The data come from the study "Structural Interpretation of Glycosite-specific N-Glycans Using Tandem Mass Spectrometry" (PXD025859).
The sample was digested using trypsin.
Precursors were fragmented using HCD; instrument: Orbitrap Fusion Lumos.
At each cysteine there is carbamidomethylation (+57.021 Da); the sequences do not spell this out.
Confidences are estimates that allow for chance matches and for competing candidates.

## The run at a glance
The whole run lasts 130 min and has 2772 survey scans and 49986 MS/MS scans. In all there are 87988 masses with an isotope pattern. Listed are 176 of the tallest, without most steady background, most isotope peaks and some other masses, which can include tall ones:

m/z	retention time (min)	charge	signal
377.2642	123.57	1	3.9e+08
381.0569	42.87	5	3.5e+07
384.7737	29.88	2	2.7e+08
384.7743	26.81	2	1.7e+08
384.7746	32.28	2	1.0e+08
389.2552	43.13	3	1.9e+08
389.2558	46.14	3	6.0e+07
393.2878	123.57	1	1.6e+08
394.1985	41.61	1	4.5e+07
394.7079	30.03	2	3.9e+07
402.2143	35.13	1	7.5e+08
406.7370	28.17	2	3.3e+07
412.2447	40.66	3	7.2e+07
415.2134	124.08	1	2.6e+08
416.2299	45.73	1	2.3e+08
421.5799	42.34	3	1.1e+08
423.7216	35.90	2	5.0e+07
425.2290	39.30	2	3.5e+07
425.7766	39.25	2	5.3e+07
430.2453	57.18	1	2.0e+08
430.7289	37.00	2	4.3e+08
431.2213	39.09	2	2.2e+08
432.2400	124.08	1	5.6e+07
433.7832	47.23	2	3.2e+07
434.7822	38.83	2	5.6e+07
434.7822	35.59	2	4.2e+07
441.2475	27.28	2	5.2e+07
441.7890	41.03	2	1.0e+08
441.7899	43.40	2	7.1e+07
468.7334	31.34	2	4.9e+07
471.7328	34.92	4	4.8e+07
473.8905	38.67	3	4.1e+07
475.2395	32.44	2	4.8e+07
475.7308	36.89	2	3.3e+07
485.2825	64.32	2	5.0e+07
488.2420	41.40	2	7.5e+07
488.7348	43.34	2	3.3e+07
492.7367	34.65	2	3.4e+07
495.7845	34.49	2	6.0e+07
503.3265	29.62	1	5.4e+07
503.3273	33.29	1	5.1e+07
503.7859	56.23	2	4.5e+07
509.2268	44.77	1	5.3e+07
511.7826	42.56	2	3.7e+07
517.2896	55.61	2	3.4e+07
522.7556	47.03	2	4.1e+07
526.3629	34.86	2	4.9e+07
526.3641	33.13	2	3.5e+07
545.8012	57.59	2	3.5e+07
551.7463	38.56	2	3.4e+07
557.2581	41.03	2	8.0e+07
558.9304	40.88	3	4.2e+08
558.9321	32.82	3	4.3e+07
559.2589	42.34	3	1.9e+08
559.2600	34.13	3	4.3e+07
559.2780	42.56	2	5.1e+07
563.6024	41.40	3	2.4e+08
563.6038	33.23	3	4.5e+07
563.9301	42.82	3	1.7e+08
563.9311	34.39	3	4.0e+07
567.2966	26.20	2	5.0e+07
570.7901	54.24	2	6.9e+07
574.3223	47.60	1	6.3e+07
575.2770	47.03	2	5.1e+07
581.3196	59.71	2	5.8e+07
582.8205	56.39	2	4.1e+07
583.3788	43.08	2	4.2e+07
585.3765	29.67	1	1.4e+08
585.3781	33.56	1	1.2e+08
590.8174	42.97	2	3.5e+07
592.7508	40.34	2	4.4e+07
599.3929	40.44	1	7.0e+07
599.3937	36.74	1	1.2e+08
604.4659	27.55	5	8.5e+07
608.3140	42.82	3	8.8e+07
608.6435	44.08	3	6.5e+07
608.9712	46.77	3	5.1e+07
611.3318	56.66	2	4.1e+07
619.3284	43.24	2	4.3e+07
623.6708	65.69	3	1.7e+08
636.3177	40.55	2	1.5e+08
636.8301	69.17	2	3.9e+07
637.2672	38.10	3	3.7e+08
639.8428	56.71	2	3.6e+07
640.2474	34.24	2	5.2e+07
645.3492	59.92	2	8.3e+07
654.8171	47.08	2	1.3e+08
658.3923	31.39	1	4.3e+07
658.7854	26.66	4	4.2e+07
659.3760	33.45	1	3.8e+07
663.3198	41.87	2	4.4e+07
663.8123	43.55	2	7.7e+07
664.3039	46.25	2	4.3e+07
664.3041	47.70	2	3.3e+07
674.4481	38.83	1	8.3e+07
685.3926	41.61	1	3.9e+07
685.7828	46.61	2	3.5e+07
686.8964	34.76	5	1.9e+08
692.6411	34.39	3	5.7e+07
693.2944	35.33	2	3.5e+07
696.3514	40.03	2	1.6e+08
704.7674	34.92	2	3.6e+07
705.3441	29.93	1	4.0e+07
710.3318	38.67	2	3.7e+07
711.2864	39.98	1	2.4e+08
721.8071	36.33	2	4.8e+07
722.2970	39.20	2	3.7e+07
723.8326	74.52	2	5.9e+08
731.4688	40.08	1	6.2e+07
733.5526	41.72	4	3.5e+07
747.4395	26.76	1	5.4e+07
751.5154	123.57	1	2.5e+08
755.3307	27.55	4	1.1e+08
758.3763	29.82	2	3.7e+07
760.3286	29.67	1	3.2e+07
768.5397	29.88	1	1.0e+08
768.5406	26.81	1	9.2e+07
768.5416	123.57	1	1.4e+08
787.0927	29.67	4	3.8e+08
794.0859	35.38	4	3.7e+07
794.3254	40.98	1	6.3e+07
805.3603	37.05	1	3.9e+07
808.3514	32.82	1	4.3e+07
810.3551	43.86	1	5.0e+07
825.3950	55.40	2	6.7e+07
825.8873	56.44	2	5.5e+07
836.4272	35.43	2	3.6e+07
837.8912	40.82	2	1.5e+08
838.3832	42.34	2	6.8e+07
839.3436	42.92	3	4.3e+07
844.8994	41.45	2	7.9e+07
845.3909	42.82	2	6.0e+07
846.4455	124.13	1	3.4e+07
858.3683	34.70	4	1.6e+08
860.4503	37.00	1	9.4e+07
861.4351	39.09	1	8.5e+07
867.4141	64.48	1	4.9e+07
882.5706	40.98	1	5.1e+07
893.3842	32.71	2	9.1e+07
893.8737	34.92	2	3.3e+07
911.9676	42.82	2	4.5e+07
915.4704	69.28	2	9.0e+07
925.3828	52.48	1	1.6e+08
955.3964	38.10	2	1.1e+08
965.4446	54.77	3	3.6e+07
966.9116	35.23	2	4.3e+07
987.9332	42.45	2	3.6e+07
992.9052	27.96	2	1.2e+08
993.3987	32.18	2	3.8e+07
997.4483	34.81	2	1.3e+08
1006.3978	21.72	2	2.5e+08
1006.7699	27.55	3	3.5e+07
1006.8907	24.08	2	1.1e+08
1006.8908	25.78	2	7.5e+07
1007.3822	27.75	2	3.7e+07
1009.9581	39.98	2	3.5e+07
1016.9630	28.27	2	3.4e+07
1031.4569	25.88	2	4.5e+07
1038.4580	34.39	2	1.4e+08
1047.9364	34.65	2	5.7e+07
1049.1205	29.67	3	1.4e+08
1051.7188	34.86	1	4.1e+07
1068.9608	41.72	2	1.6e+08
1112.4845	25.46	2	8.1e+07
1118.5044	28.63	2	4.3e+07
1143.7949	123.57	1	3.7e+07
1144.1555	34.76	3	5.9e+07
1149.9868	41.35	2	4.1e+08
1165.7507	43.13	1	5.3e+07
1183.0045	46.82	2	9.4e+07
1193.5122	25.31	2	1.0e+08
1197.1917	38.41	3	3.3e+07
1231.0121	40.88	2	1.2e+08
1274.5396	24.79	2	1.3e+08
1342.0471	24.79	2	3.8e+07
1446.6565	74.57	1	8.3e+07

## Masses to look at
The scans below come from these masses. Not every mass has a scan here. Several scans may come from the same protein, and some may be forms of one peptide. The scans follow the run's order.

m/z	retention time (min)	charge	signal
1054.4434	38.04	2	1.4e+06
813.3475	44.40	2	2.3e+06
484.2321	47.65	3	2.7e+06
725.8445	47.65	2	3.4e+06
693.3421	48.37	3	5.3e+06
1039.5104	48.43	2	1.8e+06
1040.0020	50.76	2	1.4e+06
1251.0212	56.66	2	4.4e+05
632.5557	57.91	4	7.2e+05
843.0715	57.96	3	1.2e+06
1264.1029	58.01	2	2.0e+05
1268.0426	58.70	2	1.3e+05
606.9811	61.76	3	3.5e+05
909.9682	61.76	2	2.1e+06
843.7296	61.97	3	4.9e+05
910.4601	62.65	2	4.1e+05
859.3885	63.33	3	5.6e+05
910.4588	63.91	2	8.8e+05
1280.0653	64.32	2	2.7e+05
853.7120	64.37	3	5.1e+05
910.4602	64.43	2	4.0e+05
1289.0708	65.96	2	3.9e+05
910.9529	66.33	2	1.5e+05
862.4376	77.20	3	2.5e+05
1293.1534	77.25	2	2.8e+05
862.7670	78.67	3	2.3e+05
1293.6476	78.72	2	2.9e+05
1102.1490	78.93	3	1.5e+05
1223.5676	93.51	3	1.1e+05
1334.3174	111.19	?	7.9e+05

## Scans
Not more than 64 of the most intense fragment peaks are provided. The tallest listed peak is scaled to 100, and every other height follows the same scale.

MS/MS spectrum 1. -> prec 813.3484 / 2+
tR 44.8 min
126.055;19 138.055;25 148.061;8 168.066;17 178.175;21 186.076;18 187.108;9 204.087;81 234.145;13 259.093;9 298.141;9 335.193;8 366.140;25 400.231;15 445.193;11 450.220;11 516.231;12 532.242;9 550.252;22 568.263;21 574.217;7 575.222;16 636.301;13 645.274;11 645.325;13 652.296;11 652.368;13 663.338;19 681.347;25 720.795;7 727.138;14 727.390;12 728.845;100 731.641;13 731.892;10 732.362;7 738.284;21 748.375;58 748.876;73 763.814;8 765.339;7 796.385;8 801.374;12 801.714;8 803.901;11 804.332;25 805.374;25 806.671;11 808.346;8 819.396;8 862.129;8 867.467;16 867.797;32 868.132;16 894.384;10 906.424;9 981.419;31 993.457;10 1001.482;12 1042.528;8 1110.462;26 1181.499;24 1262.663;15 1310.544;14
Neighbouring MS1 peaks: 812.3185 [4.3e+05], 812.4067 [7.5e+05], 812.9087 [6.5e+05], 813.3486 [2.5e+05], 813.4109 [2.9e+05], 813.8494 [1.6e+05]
Hits: {"VSEEAESQ[Deamidated]Q[Deamidated]WDTSK": "high, 99%"}
What each peak is: 187.108 -> b2, 234.145 -> y2, 298.141 -> b3-H2O, 335.193 -> y3, 445.193 -> b4, 450.220 -> y4, 516.231 -> b5, 636.301 -> y5, 645.274 -> b6, 763.814 -> y13++, 765.339 -> y6, 894.384 -> y7, 981.419 -> y8, 1110.462 -> y9, 1181.499 -> y10, 1310.544 -> y11

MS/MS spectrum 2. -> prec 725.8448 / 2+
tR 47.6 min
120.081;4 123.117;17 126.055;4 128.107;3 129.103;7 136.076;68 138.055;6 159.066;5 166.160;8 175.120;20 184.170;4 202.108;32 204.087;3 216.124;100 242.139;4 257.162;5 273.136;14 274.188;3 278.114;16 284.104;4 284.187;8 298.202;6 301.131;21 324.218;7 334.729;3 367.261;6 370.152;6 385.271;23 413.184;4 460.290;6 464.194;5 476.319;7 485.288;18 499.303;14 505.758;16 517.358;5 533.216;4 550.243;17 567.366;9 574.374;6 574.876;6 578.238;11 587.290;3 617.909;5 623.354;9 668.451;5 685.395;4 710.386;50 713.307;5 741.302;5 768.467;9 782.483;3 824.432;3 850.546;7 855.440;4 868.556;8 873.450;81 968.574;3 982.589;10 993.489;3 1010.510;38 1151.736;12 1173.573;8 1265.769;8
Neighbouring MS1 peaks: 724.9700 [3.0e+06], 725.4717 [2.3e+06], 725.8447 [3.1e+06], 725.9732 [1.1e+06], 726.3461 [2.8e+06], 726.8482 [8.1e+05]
Hits: {"GGYYHYSYSVVR": "high, 99%"}
What each peak is: 136.076 -> imm Y, 175.120 -> y1, 257.162 -> y2-NH3, 273.136 -> internal YH-CO, 274.188 -> y2, 278.114 -> b3, 301.131 -> internal YH, 460.290 -> y4, 464.194 -> internal YYH, 505.758 -> y8++, 550.243 -> a5, 578.238 -> b5, 587.290 -> y9++, 623.354 -> y5, 710.386 -> y6, 713.307 -> a6, 741.302 -> b6, 855.440 -> y7-H2O, 873.450 -> y7, 993.489 -> y8-NH3, 1010.510 -> y8, 1173.573 -> y9

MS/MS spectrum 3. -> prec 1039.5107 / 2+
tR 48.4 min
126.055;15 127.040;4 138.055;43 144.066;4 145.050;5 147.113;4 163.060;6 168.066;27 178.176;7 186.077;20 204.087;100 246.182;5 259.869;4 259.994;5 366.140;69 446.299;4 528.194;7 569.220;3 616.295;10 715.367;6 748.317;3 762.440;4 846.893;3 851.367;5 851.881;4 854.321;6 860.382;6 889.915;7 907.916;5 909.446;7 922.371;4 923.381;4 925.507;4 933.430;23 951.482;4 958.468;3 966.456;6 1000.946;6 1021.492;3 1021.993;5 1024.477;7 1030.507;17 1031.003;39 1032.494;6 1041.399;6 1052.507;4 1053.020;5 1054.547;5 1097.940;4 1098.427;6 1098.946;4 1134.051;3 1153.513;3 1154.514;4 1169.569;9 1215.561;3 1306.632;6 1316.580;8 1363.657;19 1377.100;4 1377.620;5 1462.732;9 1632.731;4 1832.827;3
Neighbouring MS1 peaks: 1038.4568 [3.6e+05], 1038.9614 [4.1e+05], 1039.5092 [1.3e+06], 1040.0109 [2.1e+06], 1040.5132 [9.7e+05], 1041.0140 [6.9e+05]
Hits: {"IVSSNDVGHDEYSTQSLVK": "high, 99%"}
What each peak is: 147.113 -> y1, 246.182 -> y2, 446.299 -> y4, 616.295 -> b6, 715.367 -> b7, 762.440 -> y7, 851.367 -> b16-H2O++, 860.382 -> b16++, 889.915 -> y16++, 907.916 -> b17-H2O++, 909.446 -> b9, 925.507 -> y8, 933.430 -> y17++, 966.456 -> b18++, 1024.477 -> b10, 1030.507 -> parent-H2O++, 1031.003 -> parent-NH3++, 1054.547 -> y9, 1153.513 -> b11, 1154.514 -> b11 isotope, 1169.569 -> y10, 1306.632 -> y11, 1316.580 -> b12, 1363.657 -> y12, 1462.732 -> y13, 1632.731 -> b15, 1832.827 -> b17

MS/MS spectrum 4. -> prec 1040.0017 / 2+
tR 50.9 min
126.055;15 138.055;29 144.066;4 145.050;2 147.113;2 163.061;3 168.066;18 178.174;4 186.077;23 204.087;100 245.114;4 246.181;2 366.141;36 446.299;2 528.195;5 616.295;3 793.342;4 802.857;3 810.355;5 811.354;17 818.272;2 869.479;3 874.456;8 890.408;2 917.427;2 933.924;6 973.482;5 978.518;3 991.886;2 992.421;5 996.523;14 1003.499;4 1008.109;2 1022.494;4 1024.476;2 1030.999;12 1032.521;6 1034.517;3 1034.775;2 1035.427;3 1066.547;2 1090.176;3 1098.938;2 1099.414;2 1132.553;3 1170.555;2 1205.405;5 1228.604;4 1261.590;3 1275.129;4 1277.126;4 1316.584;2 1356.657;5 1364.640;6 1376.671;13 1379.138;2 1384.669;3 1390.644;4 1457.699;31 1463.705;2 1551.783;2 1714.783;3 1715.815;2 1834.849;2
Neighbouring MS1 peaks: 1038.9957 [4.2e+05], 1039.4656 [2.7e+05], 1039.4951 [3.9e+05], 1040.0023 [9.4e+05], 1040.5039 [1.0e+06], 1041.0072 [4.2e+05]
Compared with scan 3, this peptide measures about 0.98 Da heavier. Recurring here: scan 3's b6, b10, b12, y1, y2 and y4. Shifted by that mass, divided by the ion's charge: scan 3's y10 to 1170.555, y12 to 1364.640, y13 to 1463.705, y16++ to 890.408, y17++ to 933.924.
Hits: {"IVSSNDVGHDEYSTQ[Deamidated]SLVK": "fairly high, 85%"}
What each peak is: 147.113 -> y1, 246.181 -> y2, 446.299 -> y4, 616.295 -> b6, 890.408 -> y16++, 933.924 -> y17++, 1024.476 -> b10, 1030.999 -> parent-H2O++, 1170.555 -> y10, 1316.584 -> b12, 1364.640 -> y12, 1463.705 -> y13

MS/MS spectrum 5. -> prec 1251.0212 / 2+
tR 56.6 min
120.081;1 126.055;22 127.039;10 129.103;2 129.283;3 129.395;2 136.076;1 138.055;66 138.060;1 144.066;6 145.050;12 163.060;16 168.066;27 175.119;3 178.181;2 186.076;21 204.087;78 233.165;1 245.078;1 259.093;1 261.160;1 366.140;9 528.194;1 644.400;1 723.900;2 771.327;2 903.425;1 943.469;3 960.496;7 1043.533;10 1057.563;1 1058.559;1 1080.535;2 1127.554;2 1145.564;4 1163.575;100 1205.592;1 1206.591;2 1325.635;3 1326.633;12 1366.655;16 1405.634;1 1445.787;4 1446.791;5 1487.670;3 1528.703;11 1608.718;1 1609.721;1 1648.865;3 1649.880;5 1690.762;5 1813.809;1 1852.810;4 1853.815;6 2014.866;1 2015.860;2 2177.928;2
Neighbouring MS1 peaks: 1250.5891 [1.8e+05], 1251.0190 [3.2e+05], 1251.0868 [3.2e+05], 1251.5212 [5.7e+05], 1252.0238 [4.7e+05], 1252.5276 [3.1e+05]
Hits: {"FLYN[Glycan:HexNAc2Hex7]FTR": "fairly high, 90%"}
What each peak is: 120.081 -> imm F, 136.076 -> imm Y, 138.055 -> HexNAc fragment oxonium, 144.066 -> HexNAc fragment oxonium, 168.066 -> HexNAc-2H2O oxonium, 175.119 -> y1, 186.076 -> HexNAc-H2O oxonium, 204.087 -> HexNAc oxonium, 233.165 -> a2, 261.160 -> b2, 366.140 -> HexHexNAc oxonium, 528.194 -> Hex2HexNAc oxonium, 960.496 -> Y0, 1163.575 -> Y1, 1366.655 -> Y2, 1528.703 -> Y3, 1690.762 -> Y4, 1852.810 -> Y5, 1853.815 -> Y5 isotope

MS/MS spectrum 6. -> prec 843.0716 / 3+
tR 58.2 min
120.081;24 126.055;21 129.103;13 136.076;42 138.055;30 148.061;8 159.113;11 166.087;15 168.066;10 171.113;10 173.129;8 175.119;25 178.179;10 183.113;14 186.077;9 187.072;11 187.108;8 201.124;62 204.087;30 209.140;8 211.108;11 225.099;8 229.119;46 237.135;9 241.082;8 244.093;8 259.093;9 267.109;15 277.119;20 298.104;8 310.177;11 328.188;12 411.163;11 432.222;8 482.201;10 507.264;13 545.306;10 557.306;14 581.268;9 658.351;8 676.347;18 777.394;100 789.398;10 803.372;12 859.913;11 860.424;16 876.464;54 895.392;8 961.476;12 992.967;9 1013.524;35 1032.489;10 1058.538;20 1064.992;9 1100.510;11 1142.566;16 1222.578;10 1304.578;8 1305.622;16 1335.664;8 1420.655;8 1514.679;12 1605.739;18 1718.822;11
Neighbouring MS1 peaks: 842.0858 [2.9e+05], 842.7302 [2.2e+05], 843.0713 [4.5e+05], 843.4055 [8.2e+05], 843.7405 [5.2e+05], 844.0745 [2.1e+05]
Hits: {"EVVAGSHELGQDYEHVTMLQER": "high, 99%"}
What each peak is: 136.076 -> imm Y, 171.113 -> internal VA, 175.119 -> y1, 201.124 -> a2, 209.140 -> internal HV-CO, 211.108 -> b2-H2O, 225.099 -> internal SH, 229.119 -> b2, 237.135 -> internal HV, 244.093 -> internal QD, 267.109 -> internal HE, 310.177 -> b3-H2O, 328.188 -> b3, 411.163 -> internal GSHE, 432.222 -> y3, 507.264 -> y8++, 545.306 -> y4, 676.347 -> y5, 777.394 -> y6, 803.372 -> y13++, 859.913 -> y14++, 876.464 -> y7, 961.476 -> b10-H2O, 992.967 -> y16++, 1013.524 -> y8, 1064.992 -> y18++, 1100.510 -> y19++, 1142.566 -> y9, 1222.578 -> b12, 1305.622 -> y10, 1420.655 -> y11, 1514.679 -> b14, 1605.739 -> y13, 1718.822 -> y14

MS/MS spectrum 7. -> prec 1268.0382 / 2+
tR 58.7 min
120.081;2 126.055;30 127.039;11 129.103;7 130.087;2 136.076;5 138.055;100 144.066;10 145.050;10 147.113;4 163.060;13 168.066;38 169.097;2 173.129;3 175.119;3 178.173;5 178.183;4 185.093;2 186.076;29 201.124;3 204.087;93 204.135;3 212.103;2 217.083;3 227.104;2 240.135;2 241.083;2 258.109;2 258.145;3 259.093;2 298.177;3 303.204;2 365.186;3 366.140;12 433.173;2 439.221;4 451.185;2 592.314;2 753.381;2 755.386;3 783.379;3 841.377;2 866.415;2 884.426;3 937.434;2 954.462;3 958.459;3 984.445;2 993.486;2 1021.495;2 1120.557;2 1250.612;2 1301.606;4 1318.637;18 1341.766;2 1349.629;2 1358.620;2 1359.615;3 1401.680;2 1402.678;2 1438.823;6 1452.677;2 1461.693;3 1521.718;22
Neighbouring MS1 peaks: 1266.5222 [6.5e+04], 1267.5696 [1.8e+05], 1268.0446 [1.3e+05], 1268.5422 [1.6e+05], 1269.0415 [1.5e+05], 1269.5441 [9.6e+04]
Hits: {"YADTIYN[Glycan:HexNAc2Hex5]ISMK": "fairly high, 90%"}
What each peak is: 129.103 -> y1-H2O, 130.087 -> y1-NH3, 136.076 -> imm Y, 138.055 -> HexNAc fragment oxonium, 144.066 -> HexNAc fragment oxonium, 147.113 -> y1, 168.066 -> HexNAc-2H2O oxonium, 173.129 -> internal IS-CO, 186.076 -> HexNAc-H2O oxonium, 201.124 -> internal IS, 204.087 -> HexNAc oxonium, 217.083 -> internal DT, 365.186 -> y3, 366.140 -> HexHexNAc oxonium, 433.173 -> b4-H2O, 451.185 -> b4, 592.314 -> y5, 755.386 -> y6, 841.377 -> b7, 937.434 -> b8-NH3, 954.462 -> b8, 1318.637 -> Y0, 1521.718 -> Y1

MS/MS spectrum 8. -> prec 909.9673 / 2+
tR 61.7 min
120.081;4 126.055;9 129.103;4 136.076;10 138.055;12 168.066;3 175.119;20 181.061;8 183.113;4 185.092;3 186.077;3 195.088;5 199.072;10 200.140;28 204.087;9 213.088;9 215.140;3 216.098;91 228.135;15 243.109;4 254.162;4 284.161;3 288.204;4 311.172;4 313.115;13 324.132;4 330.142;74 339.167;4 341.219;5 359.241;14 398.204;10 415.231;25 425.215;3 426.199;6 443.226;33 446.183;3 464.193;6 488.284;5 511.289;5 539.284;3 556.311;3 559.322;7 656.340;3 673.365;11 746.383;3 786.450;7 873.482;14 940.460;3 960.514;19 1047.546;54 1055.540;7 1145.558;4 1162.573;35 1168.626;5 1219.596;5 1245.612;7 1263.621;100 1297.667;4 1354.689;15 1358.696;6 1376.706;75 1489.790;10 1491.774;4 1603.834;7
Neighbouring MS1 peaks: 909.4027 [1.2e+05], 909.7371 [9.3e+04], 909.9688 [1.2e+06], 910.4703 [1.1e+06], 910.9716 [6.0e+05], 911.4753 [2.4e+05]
Hits: {"SQNIITDSSSLNAEAIR": "high, 99%"}
What each peak is: 175.119 -> y1, 199.072 -> b2-NH3, 200.140 -> internal NI-CO, 215.140 -> internal IT, 216.098 -> b2, 228.135 -> internal NI, 243.109 -> internal QN, 288.204 -> y2, 313.115 -> b3-NH3, 330.142 -> b3, 341.219 -> internal NII, 359.241 -> y3, 415.231 -> a4, 425.215 -> b4-H2O, 426.199 -> b4-NH3, 443.226 -> b4, 488.284 -> y4, 539.284 -> b5-NH3, 556.311 -> b5, 559.322 -> y5, 656.340 -> y6-NH3, 673.365 -> y6, 786.450 -> y7, 873.482 -> y8, 960.514 -> y9, 1047.546 -> y10, 1162.573 -> y11, 1245.612 -> y12-H2O, 1263.621 -> y12, 1358.696 -> y13-H2O, 1376.706 -> y13, 1489.790 -> y14, 1603.834 -> y15

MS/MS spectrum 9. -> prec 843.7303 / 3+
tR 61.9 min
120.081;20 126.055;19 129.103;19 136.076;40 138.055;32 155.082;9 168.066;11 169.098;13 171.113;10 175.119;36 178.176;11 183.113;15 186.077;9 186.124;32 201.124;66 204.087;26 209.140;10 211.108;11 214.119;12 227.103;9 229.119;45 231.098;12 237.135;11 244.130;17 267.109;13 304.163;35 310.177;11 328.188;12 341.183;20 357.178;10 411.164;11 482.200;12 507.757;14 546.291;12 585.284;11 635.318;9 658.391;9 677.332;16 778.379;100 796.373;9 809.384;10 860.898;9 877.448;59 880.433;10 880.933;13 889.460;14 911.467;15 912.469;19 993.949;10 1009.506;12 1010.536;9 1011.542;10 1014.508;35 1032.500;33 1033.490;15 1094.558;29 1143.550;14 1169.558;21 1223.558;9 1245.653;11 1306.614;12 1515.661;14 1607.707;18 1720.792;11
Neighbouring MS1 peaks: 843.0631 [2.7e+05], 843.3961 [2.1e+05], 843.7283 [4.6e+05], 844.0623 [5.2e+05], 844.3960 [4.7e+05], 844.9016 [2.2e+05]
Against scan 6, this peptide measures about 1.98 Da heavier. Shared peaks include that scan's b2, b3 and y1. Moved by the same mass, divided by the ion's charge: that scan's y13 to 1607.707, y14 to 1720.792, y14++ to 860.898, y16++ to 993.949.
Hits: {"EVVAGSHELGQ[Deamidated]DYEHVTMLQ[Deamidated]ER": "fairly high, 95%"}
What each peak is: 136.076 -> imm Y, 171.113 -> internal VA, 175.119 -> y1, 201.124 -> a2, 209.140 -> internal HV-CO, 211.108 -> b2-H2O, 229.119 -> b2, 237.135 -> internal HV, 267.109 -> internal HE, 304.163 -> y2, 310.177 -> b3-H2O, 328.188 -> b3, 411.164 -> internal GSHE, 507.757 -> y8++, 546.291 -> y4, 677.332 -> y5, 778.379 -> y6, 809.384 -> b8, 860.898 -> y14++, 877.448 -> y7, 993.949 -> y16++, 1014.508 -> y8, 1143.550 -> y9, 1223.558 -> b12, 1306.614 -> y10, 1515.661 -> b14, 1607.707 -> y13, 1720.792 -> y14

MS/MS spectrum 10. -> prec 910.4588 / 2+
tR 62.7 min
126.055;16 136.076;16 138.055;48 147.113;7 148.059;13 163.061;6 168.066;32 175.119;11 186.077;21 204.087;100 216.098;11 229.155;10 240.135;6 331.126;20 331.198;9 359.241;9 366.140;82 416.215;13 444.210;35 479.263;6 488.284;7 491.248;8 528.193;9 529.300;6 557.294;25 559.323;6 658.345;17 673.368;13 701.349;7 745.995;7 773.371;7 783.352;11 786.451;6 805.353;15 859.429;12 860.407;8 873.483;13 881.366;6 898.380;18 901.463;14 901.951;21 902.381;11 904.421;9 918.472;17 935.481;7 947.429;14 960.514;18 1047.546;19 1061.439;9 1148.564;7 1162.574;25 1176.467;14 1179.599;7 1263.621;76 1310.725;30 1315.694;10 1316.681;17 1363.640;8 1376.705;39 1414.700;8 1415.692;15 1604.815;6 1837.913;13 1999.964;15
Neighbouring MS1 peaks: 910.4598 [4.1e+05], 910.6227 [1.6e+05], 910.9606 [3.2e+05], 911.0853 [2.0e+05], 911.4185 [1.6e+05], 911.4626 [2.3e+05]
Against scan 8, the neutral mass is about 0.98 Da heavier. The peaks in common include scan 8's y6, y7, y8, y9, y10, y11, y12 and y13. Shifted by that mass: that scan's b3 to 331.126, b4 to 444.210, b5 to 557.294, y15 to 1604.815.
Hits: {"SQN[Deamidated]IITDSSSLNAEAIR": "high, 98%"}
What each peak is: 175.119 -> y1, 216.098 -> b2, 331.126 -> b3, 359.241 -> y3, 416.215 -> a4, 444.210 -> b4, 488.284 -> y4, 529.300 -> a5, 557.294 -> b5, 559.323 -> y5, 658.345 -> b6, 673.368 -> y6, 773.371 -> b7, 786.451 -> y7, 860.407 -> b8, 873.483 -> y8, 901.951 -> parent-NH3++, 947.429 -> b9, 960.514 -> y9, 1047.546 -> y10, 1162.574 -> y11, 1263.621 -> y12, 1376.705 -> y13, 1604.815 -> y15

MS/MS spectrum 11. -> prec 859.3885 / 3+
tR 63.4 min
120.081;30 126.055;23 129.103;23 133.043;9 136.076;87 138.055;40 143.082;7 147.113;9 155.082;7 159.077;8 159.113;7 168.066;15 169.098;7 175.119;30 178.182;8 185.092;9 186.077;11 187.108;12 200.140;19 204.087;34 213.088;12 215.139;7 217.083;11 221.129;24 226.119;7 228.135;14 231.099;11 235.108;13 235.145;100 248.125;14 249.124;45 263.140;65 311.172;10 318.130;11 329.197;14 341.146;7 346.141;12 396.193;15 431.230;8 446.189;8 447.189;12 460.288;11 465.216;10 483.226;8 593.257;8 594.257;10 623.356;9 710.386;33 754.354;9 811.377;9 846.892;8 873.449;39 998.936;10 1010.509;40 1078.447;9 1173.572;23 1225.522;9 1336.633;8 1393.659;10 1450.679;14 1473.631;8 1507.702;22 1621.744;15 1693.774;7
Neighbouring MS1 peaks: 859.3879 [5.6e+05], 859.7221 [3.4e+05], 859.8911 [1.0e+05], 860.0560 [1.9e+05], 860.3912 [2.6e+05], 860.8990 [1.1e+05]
Compared with scan 2, the neutral mass is about 1125.47 Da heavier. Recurring here: scan 2's y1, y4, y5, y6, y7, y8 and y9.
Hits: {"YVVSMGSCANGGGYYHYSYSVVR": "high, 99%"}
What each peak is: 133.043 -> imm C(cam), 136.076 -> imm Y, 159.113 -> internal VS-CO, 169.098 -> internal VS-H2O, 175.119 -> y1, 187.108 -> internal VS, 235.145 -> a2, 263.140 -> b2, 431.230 -> b4-H2O, 460.288 -> y4, 623.356 -> y5, 710.386 -> y6, 754.354 -> y13++, 811.377 -> y14++, 846.892 -> y15++, 873.449 -> y7, 998.936 -> y18++, 1010.509 -> y8, 1173.572 -> y9, 1336.633 -> y10, 1393.659 -> y11, 1450.679 -> y12, 1507.702 -> y13, 1621.744 -> y14

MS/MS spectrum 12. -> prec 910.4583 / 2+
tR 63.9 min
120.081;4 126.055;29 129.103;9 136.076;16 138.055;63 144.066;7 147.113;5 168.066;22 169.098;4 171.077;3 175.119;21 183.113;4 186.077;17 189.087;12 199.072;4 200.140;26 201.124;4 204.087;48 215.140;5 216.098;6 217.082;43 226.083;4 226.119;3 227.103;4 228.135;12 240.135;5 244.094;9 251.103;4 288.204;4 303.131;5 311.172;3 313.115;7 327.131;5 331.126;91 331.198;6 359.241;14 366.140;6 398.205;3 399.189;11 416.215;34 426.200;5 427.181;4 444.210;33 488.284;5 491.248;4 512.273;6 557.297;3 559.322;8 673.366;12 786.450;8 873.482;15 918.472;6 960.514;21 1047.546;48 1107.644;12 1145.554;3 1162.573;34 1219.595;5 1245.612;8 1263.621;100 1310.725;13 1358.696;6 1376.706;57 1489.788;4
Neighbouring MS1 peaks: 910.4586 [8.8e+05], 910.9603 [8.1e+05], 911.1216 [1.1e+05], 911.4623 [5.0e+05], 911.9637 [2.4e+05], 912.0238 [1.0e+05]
The same precursor as scan 10. A modification may sit on another residue here, which would move the fragments between the two sites. Shared peaks include that scan's y6, y7, y8, y9, y10, y11, y12 and y13.
Hits: {"SQ[Deamidated]NIITDSSSLNAEAIR": "fairly high, 95%"}
What each peak is: 175.119 -> y1, 183.113 -> internal SL-H2O, 189.087 -> a2, 199.072 -> b2-H2O, 200.140 -> internal NI-CO, 201.124 -> internal SL, 215.140 -> internal IT, 216.098 -> internal Q[Deamidated]N-CO, 217.082 -> b2, 228.135 -> internal NI, 244.094 -> internal Q[Deamidated]N, 288.204 -> y2, 303.131 -> a3, 313.115 -> b3-H2O, 331.126 -> b3, 359.241 -> y3, 416.215 -> a4, 426.200 -> b4-H2O, 427.181 -> b4-NH3, 444.210 -> b4, 488.284 -> y4, 557.297 -> b5, 559.322 -> y5, 673.366 -> y6, 786.450 -> y7, 873.482 -> y8, 960.514 -> y9, 1047.546 -> y10, 1145.554 -> y11-NH3, 1162.573 -> y11, 1245.612 -> y12-H2O, 1263.621 -> y12, 1358.696 -> y13-H2O, 1376.706 -> y13, 1489.788 -> y14

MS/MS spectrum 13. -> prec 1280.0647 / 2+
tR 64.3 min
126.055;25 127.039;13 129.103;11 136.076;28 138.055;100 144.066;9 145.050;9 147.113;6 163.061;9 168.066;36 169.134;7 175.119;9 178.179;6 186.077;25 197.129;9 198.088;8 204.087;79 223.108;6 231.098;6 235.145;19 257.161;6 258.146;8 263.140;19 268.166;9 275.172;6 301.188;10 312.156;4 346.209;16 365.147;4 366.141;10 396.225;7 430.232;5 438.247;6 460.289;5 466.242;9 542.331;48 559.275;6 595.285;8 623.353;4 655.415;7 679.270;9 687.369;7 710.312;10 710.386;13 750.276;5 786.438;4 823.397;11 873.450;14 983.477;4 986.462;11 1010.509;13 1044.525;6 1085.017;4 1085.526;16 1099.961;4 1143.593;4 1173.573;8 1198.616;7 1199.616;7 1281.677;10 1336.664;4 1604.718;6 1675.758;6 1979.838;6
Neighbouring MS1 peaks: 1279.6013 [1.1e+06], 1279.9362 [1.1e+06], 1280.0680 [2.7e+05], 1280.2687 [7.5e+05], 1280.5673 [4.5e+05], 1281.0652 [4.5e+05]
Compared with scan 11, the neutral mass is about 17.03 Da lighter. Recurring here: that scan's b2, y1, y4, y5, y6, y7, y8 and y9. Shifted by that mass: scan 11's y14 to 1604.718.
Hits: {"YVVSMGSCAN[Ammonia-loss]GGGYYHYSYSVVR": "medium, 70%"}
What each peak is: 136.076 -> imm Y, 175.119 -> y1, 235.145 -> a2, 257.161 -> y2-NH3, 263.140 -> b2, 460.289 -> y4, 623.353 -> y5, 710.386 -> y6, 873.450 -> y7, 1010.509 -> y8, 1173.573 -> y9, 1604.718 -> y14, 1675.758 -> y15, 1979.838 -> y18

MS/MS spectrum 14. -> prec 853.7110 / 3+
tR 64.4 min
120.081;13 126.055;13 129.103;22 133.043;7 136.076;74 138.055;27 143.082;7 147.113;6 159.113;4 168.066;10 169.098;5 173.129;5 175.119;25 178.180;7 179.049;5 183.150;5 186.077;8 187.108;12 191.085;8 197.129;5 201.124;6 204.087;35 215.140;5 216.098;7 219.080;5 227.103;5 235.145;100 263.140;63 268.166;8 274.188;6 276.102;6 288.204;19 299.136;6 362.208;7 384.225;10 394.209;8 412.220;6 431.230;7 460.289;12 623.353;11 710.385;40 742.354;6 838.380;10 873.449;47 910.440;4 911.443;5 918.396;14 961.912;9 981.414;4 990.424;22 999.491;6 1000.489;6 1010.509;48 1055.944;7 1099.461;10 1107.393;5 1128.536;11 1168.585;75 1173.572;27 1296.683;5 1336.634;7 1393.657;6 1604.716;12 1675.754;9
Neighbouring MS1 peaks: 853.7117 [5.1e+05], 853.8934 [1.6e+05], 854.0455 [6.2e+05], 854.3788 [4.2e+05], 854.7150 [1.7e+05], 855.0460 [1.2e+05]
Relative to scan 11, this peptide measures about 17.03 Da lighter. Shared peaks include scan 11's y4, y5, y6, y7, y8, y9, y10 and y11. Shifted by that mass, divided by the ion's charge: scan 11's y14 to 1604.716, y15++ to 838.380, y18++ to 990.424.
Hits: {"YVVSMGSCAN[Ammonia-loss]GGGYYHYSYSVVR": "medium, 70%"}
What each peak is: 133.043 -> imm C(cam), 136.076 -> imm Y, 159.113 -> internal VS-CO, 169.098 -> internal VS-H2O, 175.119 -> y1, 187.108 -> internal VS, 191.085 -> internal SM-CO, 219.080 -> internal SM, 235.145 -> a2, 263.140 -> b2, 274.188 -> y2, 276.102 -> internal SMG, 362.208 -> b3, 431.230 -> b4-H2O, 460.289 -> y4, 623.353 -> y5, 710.385 -> y6, 838.380 -> y15++, 873.449 -> y7, 918.396 -> y16++, 961.912 -> y17++, 981.414 -> y18-H2O++, 990.424 -> y18++, 1010.509 -> y8, 1055.944 -> y19++, 1099.461 -> y20++, 1173.572 -> y9, 1336.634 -> y10, 1393.657 -> y11, 1604.716 -> y14, 1675.754 -> y15

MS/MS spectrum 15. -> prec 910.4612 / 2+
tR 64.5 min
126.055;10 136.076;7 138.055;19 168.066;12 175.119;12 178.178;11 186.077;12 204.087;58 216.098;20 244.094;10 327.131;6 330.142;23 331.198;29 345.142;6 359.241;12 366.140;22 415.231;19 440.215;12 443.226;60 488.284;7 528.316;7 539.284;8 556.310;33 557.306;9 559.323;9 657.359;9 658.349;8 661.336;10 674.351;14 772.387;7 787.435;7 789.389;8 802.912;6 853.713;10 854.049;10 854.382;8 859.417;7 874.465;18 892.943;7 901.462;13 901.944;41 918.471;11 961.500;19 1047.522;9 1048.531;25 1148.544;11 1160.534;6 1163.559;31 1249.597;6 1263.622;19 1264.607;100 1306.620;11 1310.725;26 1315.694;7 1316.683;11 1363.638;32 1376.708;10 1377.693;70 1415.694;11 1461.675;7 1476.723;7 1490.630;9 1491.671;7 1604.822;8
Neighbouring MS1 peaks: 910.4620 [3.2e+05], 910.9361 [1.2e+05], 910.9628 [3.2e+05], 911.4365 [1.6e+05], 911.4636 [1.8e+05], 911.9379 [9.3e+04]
The same precursor as scan 10, but 2 min later. A modification may sit on another residue here, which would move the fragments between the two sites. The peaks in common include that scan's b2, y1, y3, y4, y5 and y15.
Hits: {"SQNIITDSSSLN[Deamidated]AEAIR": "high, 99%"}
What each peak is: 175.119 -> y1, 216.098 -> b2, 330.142 -> b3, 359.241 -> y3, 415.231 -> a4, 443.226 -> b4, 488.284 -> y4, 528.316 -> a5, 539.284 -> b5-NH3, 556.310 -> b5, 559.323 -> y5, 657.359 -> b6, 674.351 -> y6, 772.387 -> b7, 787.435 -> y7, 802.912 -> y15++, 859.417 -> b8, 874.465 -> y8, 901.462 -> parent-H2O++, 901.944 -> parent-NH3++, 961.500 -> y9, 1048.531 -> y10, 1163.559 -> y11, 1264.607 -> y12, 1377.693 -> y13, 1461.675 -> b14, 1604.822 -> y15

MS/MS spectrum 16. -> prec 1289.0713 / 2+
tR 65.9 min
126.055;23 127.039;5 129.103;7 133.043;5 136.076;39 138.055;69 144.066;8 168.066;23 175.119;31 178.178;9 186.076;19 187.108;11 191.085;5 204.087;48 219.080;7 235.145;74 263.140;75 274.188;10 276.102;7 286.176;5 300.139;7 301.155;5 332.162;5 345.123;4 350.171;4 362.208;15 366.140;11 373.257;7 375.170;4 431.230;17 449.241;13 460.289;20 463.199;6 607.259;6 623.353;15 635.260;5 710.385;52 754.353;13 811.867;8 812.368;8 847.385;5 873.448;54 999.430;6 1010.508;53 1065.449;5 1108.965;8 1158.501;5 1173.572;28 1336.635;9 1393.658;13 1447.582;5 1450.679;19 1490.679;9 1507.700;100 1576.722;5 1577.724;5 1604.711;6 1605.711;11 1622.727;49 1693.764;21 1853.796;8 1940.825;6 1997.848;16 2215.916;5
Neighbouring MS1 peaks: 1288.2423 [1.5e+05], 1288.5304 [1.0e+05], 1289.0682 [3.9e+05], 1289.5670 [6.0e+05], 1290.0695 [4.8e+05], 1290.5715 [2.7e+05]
Relative to scan 11, this peptide measures about 0.98 Da heavier. The peaks in common include scan 11's y7, y8, y9, y10, y11, y12, y13 and y13++. Shifted by that mass, divided by the ion's charge: scan 11's y14 to 1622.727, y14++ to 811.867, y15++ to 847.385, y18++ to 999.430.
Hits: {"YVVSMGSCAN[Deamidated]GGGYYHYSYSVVR": "high, 99%"}
What each peak is: 133.043 -> imm C(cam), 136.076 -> imm Y, 175.119 -> y1, 187.108 -> internal VS, 191.085 -> internal SM-CO, 219.080 -> internal SM, 235.145 -> a2, 263.140 -> b2, 274.188 -> y2, 276.102 -> internal SMG, 286.176 -> internal VVS, 332.162 -> internal YSV-H2O, 350.171 -> internal YSV, 362.208 -> b3, 373.257 -> y3, 375.170 -> internal VSMG, 431.230 -> b4-H2O, 449.241 -> b4, 460.289 -> y4, 623.353 -> y5, 710.385 -> y6, 754.353 -> y13++, 811.867 -> y14++, 812.368 -> y14++ isotope, 847.385 -> y15++, 873.448 -> y7, 999.430 -> y18++, 1010.508 -> y8, 1173.572 -> y9, 1336.635 -> y10, 1393.658 -> y11, 1450.679 -> y12, 1490.679 -> y13-NH3, 1507.700 -> y13, 1604.711 -> y14-H2O, 1605.711 -> y14-NH3, 1622.727 -> y14, 1693.764 -> y15, 1853.796 -> y16, 1940.825 -> y17, 1997.848 -> y18, 2215.916 -> y20

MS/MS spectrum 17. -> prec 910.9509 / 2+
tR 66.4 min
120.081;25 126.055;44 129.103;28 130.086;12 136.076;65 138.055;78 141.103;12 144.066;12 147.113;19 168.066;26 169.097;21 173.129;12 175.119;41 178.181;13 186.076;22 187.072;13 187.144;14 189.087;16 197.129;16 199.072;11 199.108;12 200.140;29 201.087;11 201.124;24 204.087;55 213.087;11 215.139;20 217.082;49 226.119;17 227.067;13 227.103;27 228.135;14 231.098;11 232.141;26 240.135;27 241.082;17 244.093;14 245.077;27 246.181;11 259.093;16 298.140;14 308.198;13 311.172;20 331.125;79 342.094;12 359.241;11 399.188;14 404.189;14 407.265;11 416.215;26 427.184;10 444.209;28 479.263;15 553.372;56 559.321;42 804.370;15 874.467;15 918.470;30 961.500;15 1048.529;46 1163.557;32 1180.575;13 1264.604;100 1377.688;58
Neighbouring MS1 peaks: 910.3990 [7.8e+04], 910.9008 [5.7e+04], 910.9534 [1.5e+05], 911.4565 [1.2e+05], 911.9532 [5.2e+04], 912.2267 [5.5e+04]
Relative to scan 15, the neutral mass is about 0.98 Da heavier. The peaks in common include that scan's y3, y5, y8, y9, y10, y11, y12 and y13. Shifted by that mass: scan 15's b2 to 217.082, b3 to 331.125, b4 to 444.209.
Hits: {"SQ[Deamidated]NIITDSSSLN[Deamidated]AEAIR": "high, 98%"}
What each peak is: 175.119 -> y1, 189.087 -> a2, 199.072 -> b2-H2O, 217.082 -> b2, 331.125 -> b3, 359.241 -> y3, 416.215 -> a4, 427.184 -> b4-NH3, 444.209 -> b4, 559.321 -> y5, 874.467 -> y8, 961.500 -> y9, 1048.529 -> y10, 1163.557 -> y11, 1264.604 -> y12, 1377.688 -> y13

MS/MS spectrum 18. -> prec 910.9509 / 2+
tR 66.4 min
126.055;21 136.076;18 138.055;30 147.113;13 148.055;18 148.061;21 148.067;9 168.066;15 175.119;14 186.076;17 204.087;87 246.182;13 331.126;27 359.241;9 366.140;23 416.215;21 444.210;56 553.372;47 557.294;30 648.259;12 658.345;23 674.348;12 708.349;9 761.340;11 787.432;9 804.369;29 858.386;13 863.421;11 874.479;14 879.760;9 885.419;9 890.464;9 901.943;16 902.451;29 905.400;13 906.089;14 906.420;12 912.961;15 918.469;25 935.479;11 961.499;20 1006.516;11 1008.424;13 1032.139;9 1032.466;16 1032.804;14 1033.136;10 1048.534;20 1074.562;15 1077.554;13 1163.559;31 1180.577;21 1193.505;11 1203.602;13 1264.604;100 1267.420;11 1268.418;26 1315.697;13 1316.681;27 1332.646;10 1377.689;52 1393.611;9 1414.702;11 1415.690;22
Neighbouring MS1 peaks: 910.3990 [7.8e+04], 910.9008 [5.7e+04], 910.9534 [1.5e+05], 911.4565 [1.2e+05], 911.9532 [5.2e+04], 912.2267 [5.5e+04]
The same precursor as scan 17 and at about the same time. The peaks in common include scan 17's b4, y1, y3, y9, y10, y11, y12 and y13.
Hits: {"SQ[Deamidated]NIITDSSSLN[Deamidated]AEAIR": "medium, 80%", "SQN[Deamidated]IITDSSSLN[Deamidated]AEAIR": "very low, 15%"}
What each peak is, assuming the first: 175.119 -> y1, 331.126 -> b3, 359.241 -> y3, 416.215 -> a4, 444.210 -> b4, 557.294 -> b5, 658.345 -> b6, 674.348 -> y6, 787.432 -> y7, 901.943 -> parent-H2O++, 902.451 -> parent-H2O++ isotope, 961.499 -> y9, 1048.534 -> y10, 1163.559 -> y11, 1264.604 -> y12, 1377.689 -> y13

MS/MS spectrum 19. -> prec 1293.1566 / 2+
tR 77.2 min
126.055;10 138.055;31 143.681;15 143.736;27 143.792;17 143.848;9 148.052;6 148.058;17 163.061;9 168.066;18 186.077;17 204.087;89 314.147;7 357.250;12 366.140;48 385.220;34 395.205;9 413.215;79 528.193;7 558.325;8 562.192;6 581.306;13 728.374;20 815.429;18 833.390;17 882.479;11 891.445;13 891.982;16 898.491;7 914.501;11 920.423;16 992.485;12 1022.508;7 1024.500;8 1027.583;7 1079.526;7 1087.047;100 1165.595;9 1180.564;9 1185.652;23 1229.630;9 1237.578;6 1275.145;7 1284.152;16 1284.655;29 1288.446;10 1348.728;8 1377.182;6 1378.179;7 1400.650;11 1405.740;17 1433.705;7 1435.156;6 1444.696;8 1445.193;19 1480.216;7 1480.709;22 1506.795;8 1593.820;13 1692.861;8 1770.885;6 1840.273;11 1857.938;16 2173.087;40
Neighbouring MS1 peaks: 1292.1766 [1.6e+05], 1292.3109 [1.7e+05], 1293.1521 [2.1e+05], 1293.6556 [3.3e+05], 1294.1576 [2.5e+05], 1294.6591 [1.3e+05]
Hits: {"AGGAGVPAFYTSTGYGTLVQEGGSPIK": "high, 99%"}
What each peak is: 314.147 -> b5, 357.250 -> y3, 385.220 -> a6, 395.205 -> b6-H2O, 413.215 -> b6, 558.325 -> y6, 581.306 -> b8, 728.374 -> b9, 815.429 -> y8, 891.445 -> b10, 914.501 -> y9, 992.485 -> b11, 1027.583 -> y10, 1079.526 -> b12, 1087.047 -> y21++, 1180.564 -> b13, 1185.652 -> y12, 1237.578 -> b14, 1284.152 -> parent-H2O++, 1284.655 -> parent-H2O++ isotope, 1348.728 -> y13, 1400.650 -> b15, 1405.740 -> y14, 1506.795 -> y15, 1593.820 -> y16, 1770.885 -> b19, 1857.938 -> y18, 2173.087 -> y21

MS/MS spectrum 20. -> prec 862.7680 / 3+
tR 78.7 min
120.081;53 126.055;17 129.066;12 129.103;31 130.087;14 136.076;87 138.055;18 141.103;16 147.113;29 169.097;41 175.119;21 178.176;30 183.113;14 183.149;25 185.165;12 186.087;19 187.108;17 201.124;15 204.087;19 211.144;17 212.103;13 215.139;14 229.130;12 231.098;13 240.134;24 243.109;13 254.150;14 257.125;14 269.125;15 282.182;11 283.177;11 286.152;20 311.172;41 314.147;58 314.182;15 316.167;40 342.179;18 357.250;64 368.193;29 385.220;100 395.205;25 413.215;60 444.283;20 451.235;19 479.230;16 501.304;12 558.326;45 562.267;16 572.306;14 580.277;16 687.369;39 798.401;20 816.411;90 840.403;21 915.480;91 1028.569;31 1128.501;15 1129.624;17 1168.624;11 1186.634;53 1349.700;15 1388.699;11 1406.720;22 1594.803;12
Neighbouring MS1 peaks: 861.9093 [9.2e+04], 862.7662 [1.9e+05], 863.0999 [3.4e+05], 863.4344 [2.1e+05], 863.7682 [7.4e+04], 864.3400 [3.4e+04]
Compared with scan 19, this peptide measures about 0.98 Da heavier. The peaks in common include scan 19's b5, b6, y3 and y6. Shifted by that mass: that scan's y8 to 816.411, y9 to 915.480, y10 to 1028.569, y12 to 1186.634, y13 to 1349.700.
Hits: {"AGGAGVPAFYTSTGYGTLVQ[Deamidated]EGGSPIK": "high, 99%"}
What each peak is: 120.081 -> imm F, 129.066 -> b2, 129.103 -> y1-H2O, 130.087 -> y1-NH3, 136.076 -> imm Y, 141.103 -> internal PA-CO, 147.113 -> y1, 169.097 -> internal PA, 183.149 -> internal PI-CO, 186.087 -> b3, 211.144 -> internal PI, 215.139 -> internal TL, 229.130 -> a4, 243.109 -> internal GGAG, 254.150 -> internal GVP, 257.125 -> b4, 286.152 -> a5, 314.147 -> b5, 316.167 -> internal PAF, 357.250 -> y3, 385.220 -> a6, 395.205 -> b6-H2O, 413.215 -> b6, 444.283 -> y4, 479.230 -> internal PAFY, 501.304 -> y5, 558.326 -> y6, 580.277 -> internal PAFYT, 687.369 -> y7, 798.401 -> y8-H2O, 816.411 -> y8, 915.480 -> y9, 1028.569 -> y10, 1168.624 -> y12-H2O, 1186.634 -> y12, 1349.700 -> y13, 1388.699 -> y14-H2O, 1406.720 -> y14, 1594.803 -> y16

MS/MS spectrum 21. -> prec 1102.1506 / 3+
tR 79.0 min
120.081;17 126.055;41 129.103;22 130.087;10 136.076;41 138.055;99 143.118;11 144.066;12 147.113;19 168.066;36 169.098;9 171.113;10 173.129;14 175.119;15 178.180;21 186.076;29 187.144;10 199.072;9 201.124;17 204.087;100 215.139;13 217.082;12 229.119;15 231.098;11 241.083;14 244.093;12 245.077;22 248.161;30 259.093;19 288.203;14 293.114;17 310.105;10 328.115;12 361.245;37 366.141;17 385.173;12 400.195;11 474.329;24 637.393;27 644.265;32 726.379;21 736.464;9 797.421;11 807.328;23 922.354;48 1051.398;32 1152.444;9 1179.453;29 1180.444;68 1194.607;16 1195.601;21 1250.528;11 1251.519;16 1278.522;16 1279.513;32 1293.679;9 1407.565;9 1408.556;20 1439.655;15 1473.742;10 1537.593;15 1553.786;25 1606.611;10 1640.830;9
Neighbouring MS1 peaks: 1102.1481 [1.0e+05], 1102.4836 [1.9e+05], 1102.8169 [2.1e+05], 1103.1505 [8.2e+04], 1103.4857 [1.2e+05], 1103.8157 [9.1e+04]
Hits: {"RQDEDYDEQ[Deamidated]VEESLQDEDDNDVYILTK": "fairly high, 95%"}
What each peak is: 129.103 -> y1-H2O, 130.087 -> y1-NH3, 136.076 -> imm Y, 147.113 -> y1, 248.161 -> y2, 361.245 -> y3, 400.195 -> b3, 474.329 -> y4, 637.393 -> y5, 644.265 -> b5, 736.464 -> y6, 807.328 -> b6, 922.354 -> b7, 1051.398 -> b8, 1152.444 -> a9, 1180.444 -> b9, 1251.519 -> a10, 1279.513 -> b10, 1408.556 -> b11, 1439.655 -> y12, 1537.593 -> b12, 1606.611 -> b13-H2O

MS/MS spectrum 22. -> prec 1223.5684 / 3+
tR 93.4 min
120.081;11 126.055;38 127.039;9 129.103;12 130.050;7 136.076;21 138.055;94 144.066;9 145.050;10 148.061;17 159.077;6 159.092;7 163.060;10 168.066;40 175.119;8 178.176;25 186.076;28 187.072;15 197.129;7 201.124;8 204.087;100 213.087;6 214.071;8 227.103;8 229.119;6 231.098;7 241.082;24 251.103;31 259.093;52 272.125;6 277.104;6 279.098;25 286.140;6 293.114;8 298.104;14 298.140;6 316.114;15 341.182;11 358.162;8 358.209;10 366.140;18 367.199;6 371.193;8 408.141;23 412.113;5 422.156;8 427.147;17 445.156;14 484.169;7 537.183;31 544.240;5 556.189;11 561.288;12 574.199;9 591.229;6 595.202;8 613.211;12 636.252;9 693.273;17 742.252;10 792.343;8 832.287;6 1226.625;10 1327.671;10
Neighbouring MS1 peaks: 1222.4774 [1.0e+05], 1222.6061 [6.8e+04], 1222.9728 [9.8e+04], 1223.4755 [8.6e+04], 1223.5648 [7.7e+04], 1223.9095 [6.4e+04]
Hits: no confident match

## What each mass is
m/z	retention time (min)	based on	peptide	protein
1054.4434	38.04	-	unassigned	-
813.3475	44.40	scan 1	VSEEAESQ[Deamidated]Q[Deamidated]WDTSK	Sptbn1
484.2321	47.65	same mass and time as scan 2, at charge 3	GGYYHYSYSVVR	Ndufs7
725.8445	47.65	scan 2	GGYYHYSYSVVR	Ndufs7
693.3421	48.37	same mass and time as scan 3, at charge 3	IVSSNDVGHDEYSTQSLVK	Sptbn1
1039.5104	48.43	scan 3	IVSSNDVGHDEYSTQSLVK	Sptbn1
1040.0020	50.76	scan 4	IVSSNDVGHDEYSTQ[Deamidated]SLVK	Sptbn1
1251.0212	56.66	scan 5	FLYN[Glycan:HexNAc2Hex7]FTR	Folh1
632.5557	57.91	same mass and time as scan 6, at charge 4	EVVAGSHELGQDYEHVTMLQER	Sptbn1
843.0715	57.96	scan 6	EVVAGSHELGQDYEHVTMLQER	Sptbn1
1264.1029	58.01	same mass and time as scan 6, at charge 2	EVVAGSHELGQDYEHVTMLQER	Sptbn1
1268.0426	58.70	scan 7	YADTIYN[Glycan:HexNAc2Hex5]ISMK	Folh1
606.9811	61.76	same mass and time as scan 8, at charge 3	SQNIITDSSSLNAEAIR	Sptbn1
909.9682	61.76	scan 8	SQNIITDSSSLNAEAIR	Sptbn1
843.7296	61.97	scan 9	EVVAGSHELGQ[Deamidated]DYEHVTMLQ[Deamidated]ER	Sptbn1
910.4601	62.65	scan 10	SQN[Deamidated]IITDSSSLNAEAIR	Sptbn1
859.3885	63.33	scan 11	YVVSMGSCANGGGYYHYSYSVVR	Ndufs7
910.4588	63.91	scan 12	SQ[Deamidated]NIITDSSSLNAEAIR	Sptbn1
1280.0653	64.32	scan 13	YVVSMGSCAN[Ammonia-loss]GGGYYHYSYSVVR (uncertain)	Ndufs7, if the peptide is right
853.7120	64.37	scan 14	YVVSMGSCAN[Ammonia-loss]GGGYYHYSYSVVR (uncertain)	Ndufs7, if the peptide is right
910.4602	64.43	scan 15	SQNIITDSSSLN[Deamidated]AEAIR	Sptbn1
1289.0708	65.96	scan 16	YVVSMGSCAN[Deamidated]GGGYYHYSYSVVR	Ndufs7
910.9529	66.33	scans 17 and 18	SQ[Deamidated]NIITDSSSLN[Deamidated]AEAIR	Sptbn1
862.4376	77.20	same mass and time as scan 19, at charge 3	AGGAGVPAFYTSTGYGTLVQEGGSPIK	Oxct1
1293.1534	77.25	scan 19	AGGAGVPAFYTSTGYGTLVQEGGSPIK	Oxct1
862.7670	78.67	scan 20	AGGAGVPAFYTSTGYGTLVQ[Deamidated]EGGSPIK	Oxct1
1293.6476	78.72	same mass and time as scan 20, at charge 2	AGGAGVPAFYTSTGYGTLVQ[Deamidated]EGGSPIK	Oxct1
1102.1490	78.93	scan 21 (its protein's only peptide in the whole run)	RQDEDYDEQ[Deamidated]VEESLQDEDDNDVYILTK	Ipo5 (rests on one peptide)
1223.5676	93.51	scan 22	unassigned	-
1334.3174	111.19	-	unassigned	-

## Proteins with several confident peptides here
- Scans 1, 3, 4, 6, 8, 9, 10, 12, 15, 17 and 18: 4 peptides of Spectrin beta chain, non-erythrocytic 1 (Sptbn1, Q62261). These scans cover residues 766-784, 1548-1564, 1718-1739 and 2109-2122 of its 2363 residues.
- Scans 2, 11 and 16: 2 peptides of NADH dehydrogenase [ubiquinone] iron-sulfur protein 7, mitochondrial (Ndufs7, Q9DC70). These scans cover residues 157-179 of its 224 residues. Scans 13 and 14 may belong here too.
- Scans 5 and 7: 2 peptides of Glutamate carboxypeptidase 2 (Folh1, O35409). These scans cover residues 75-81 and 609-619 of its 752 residues.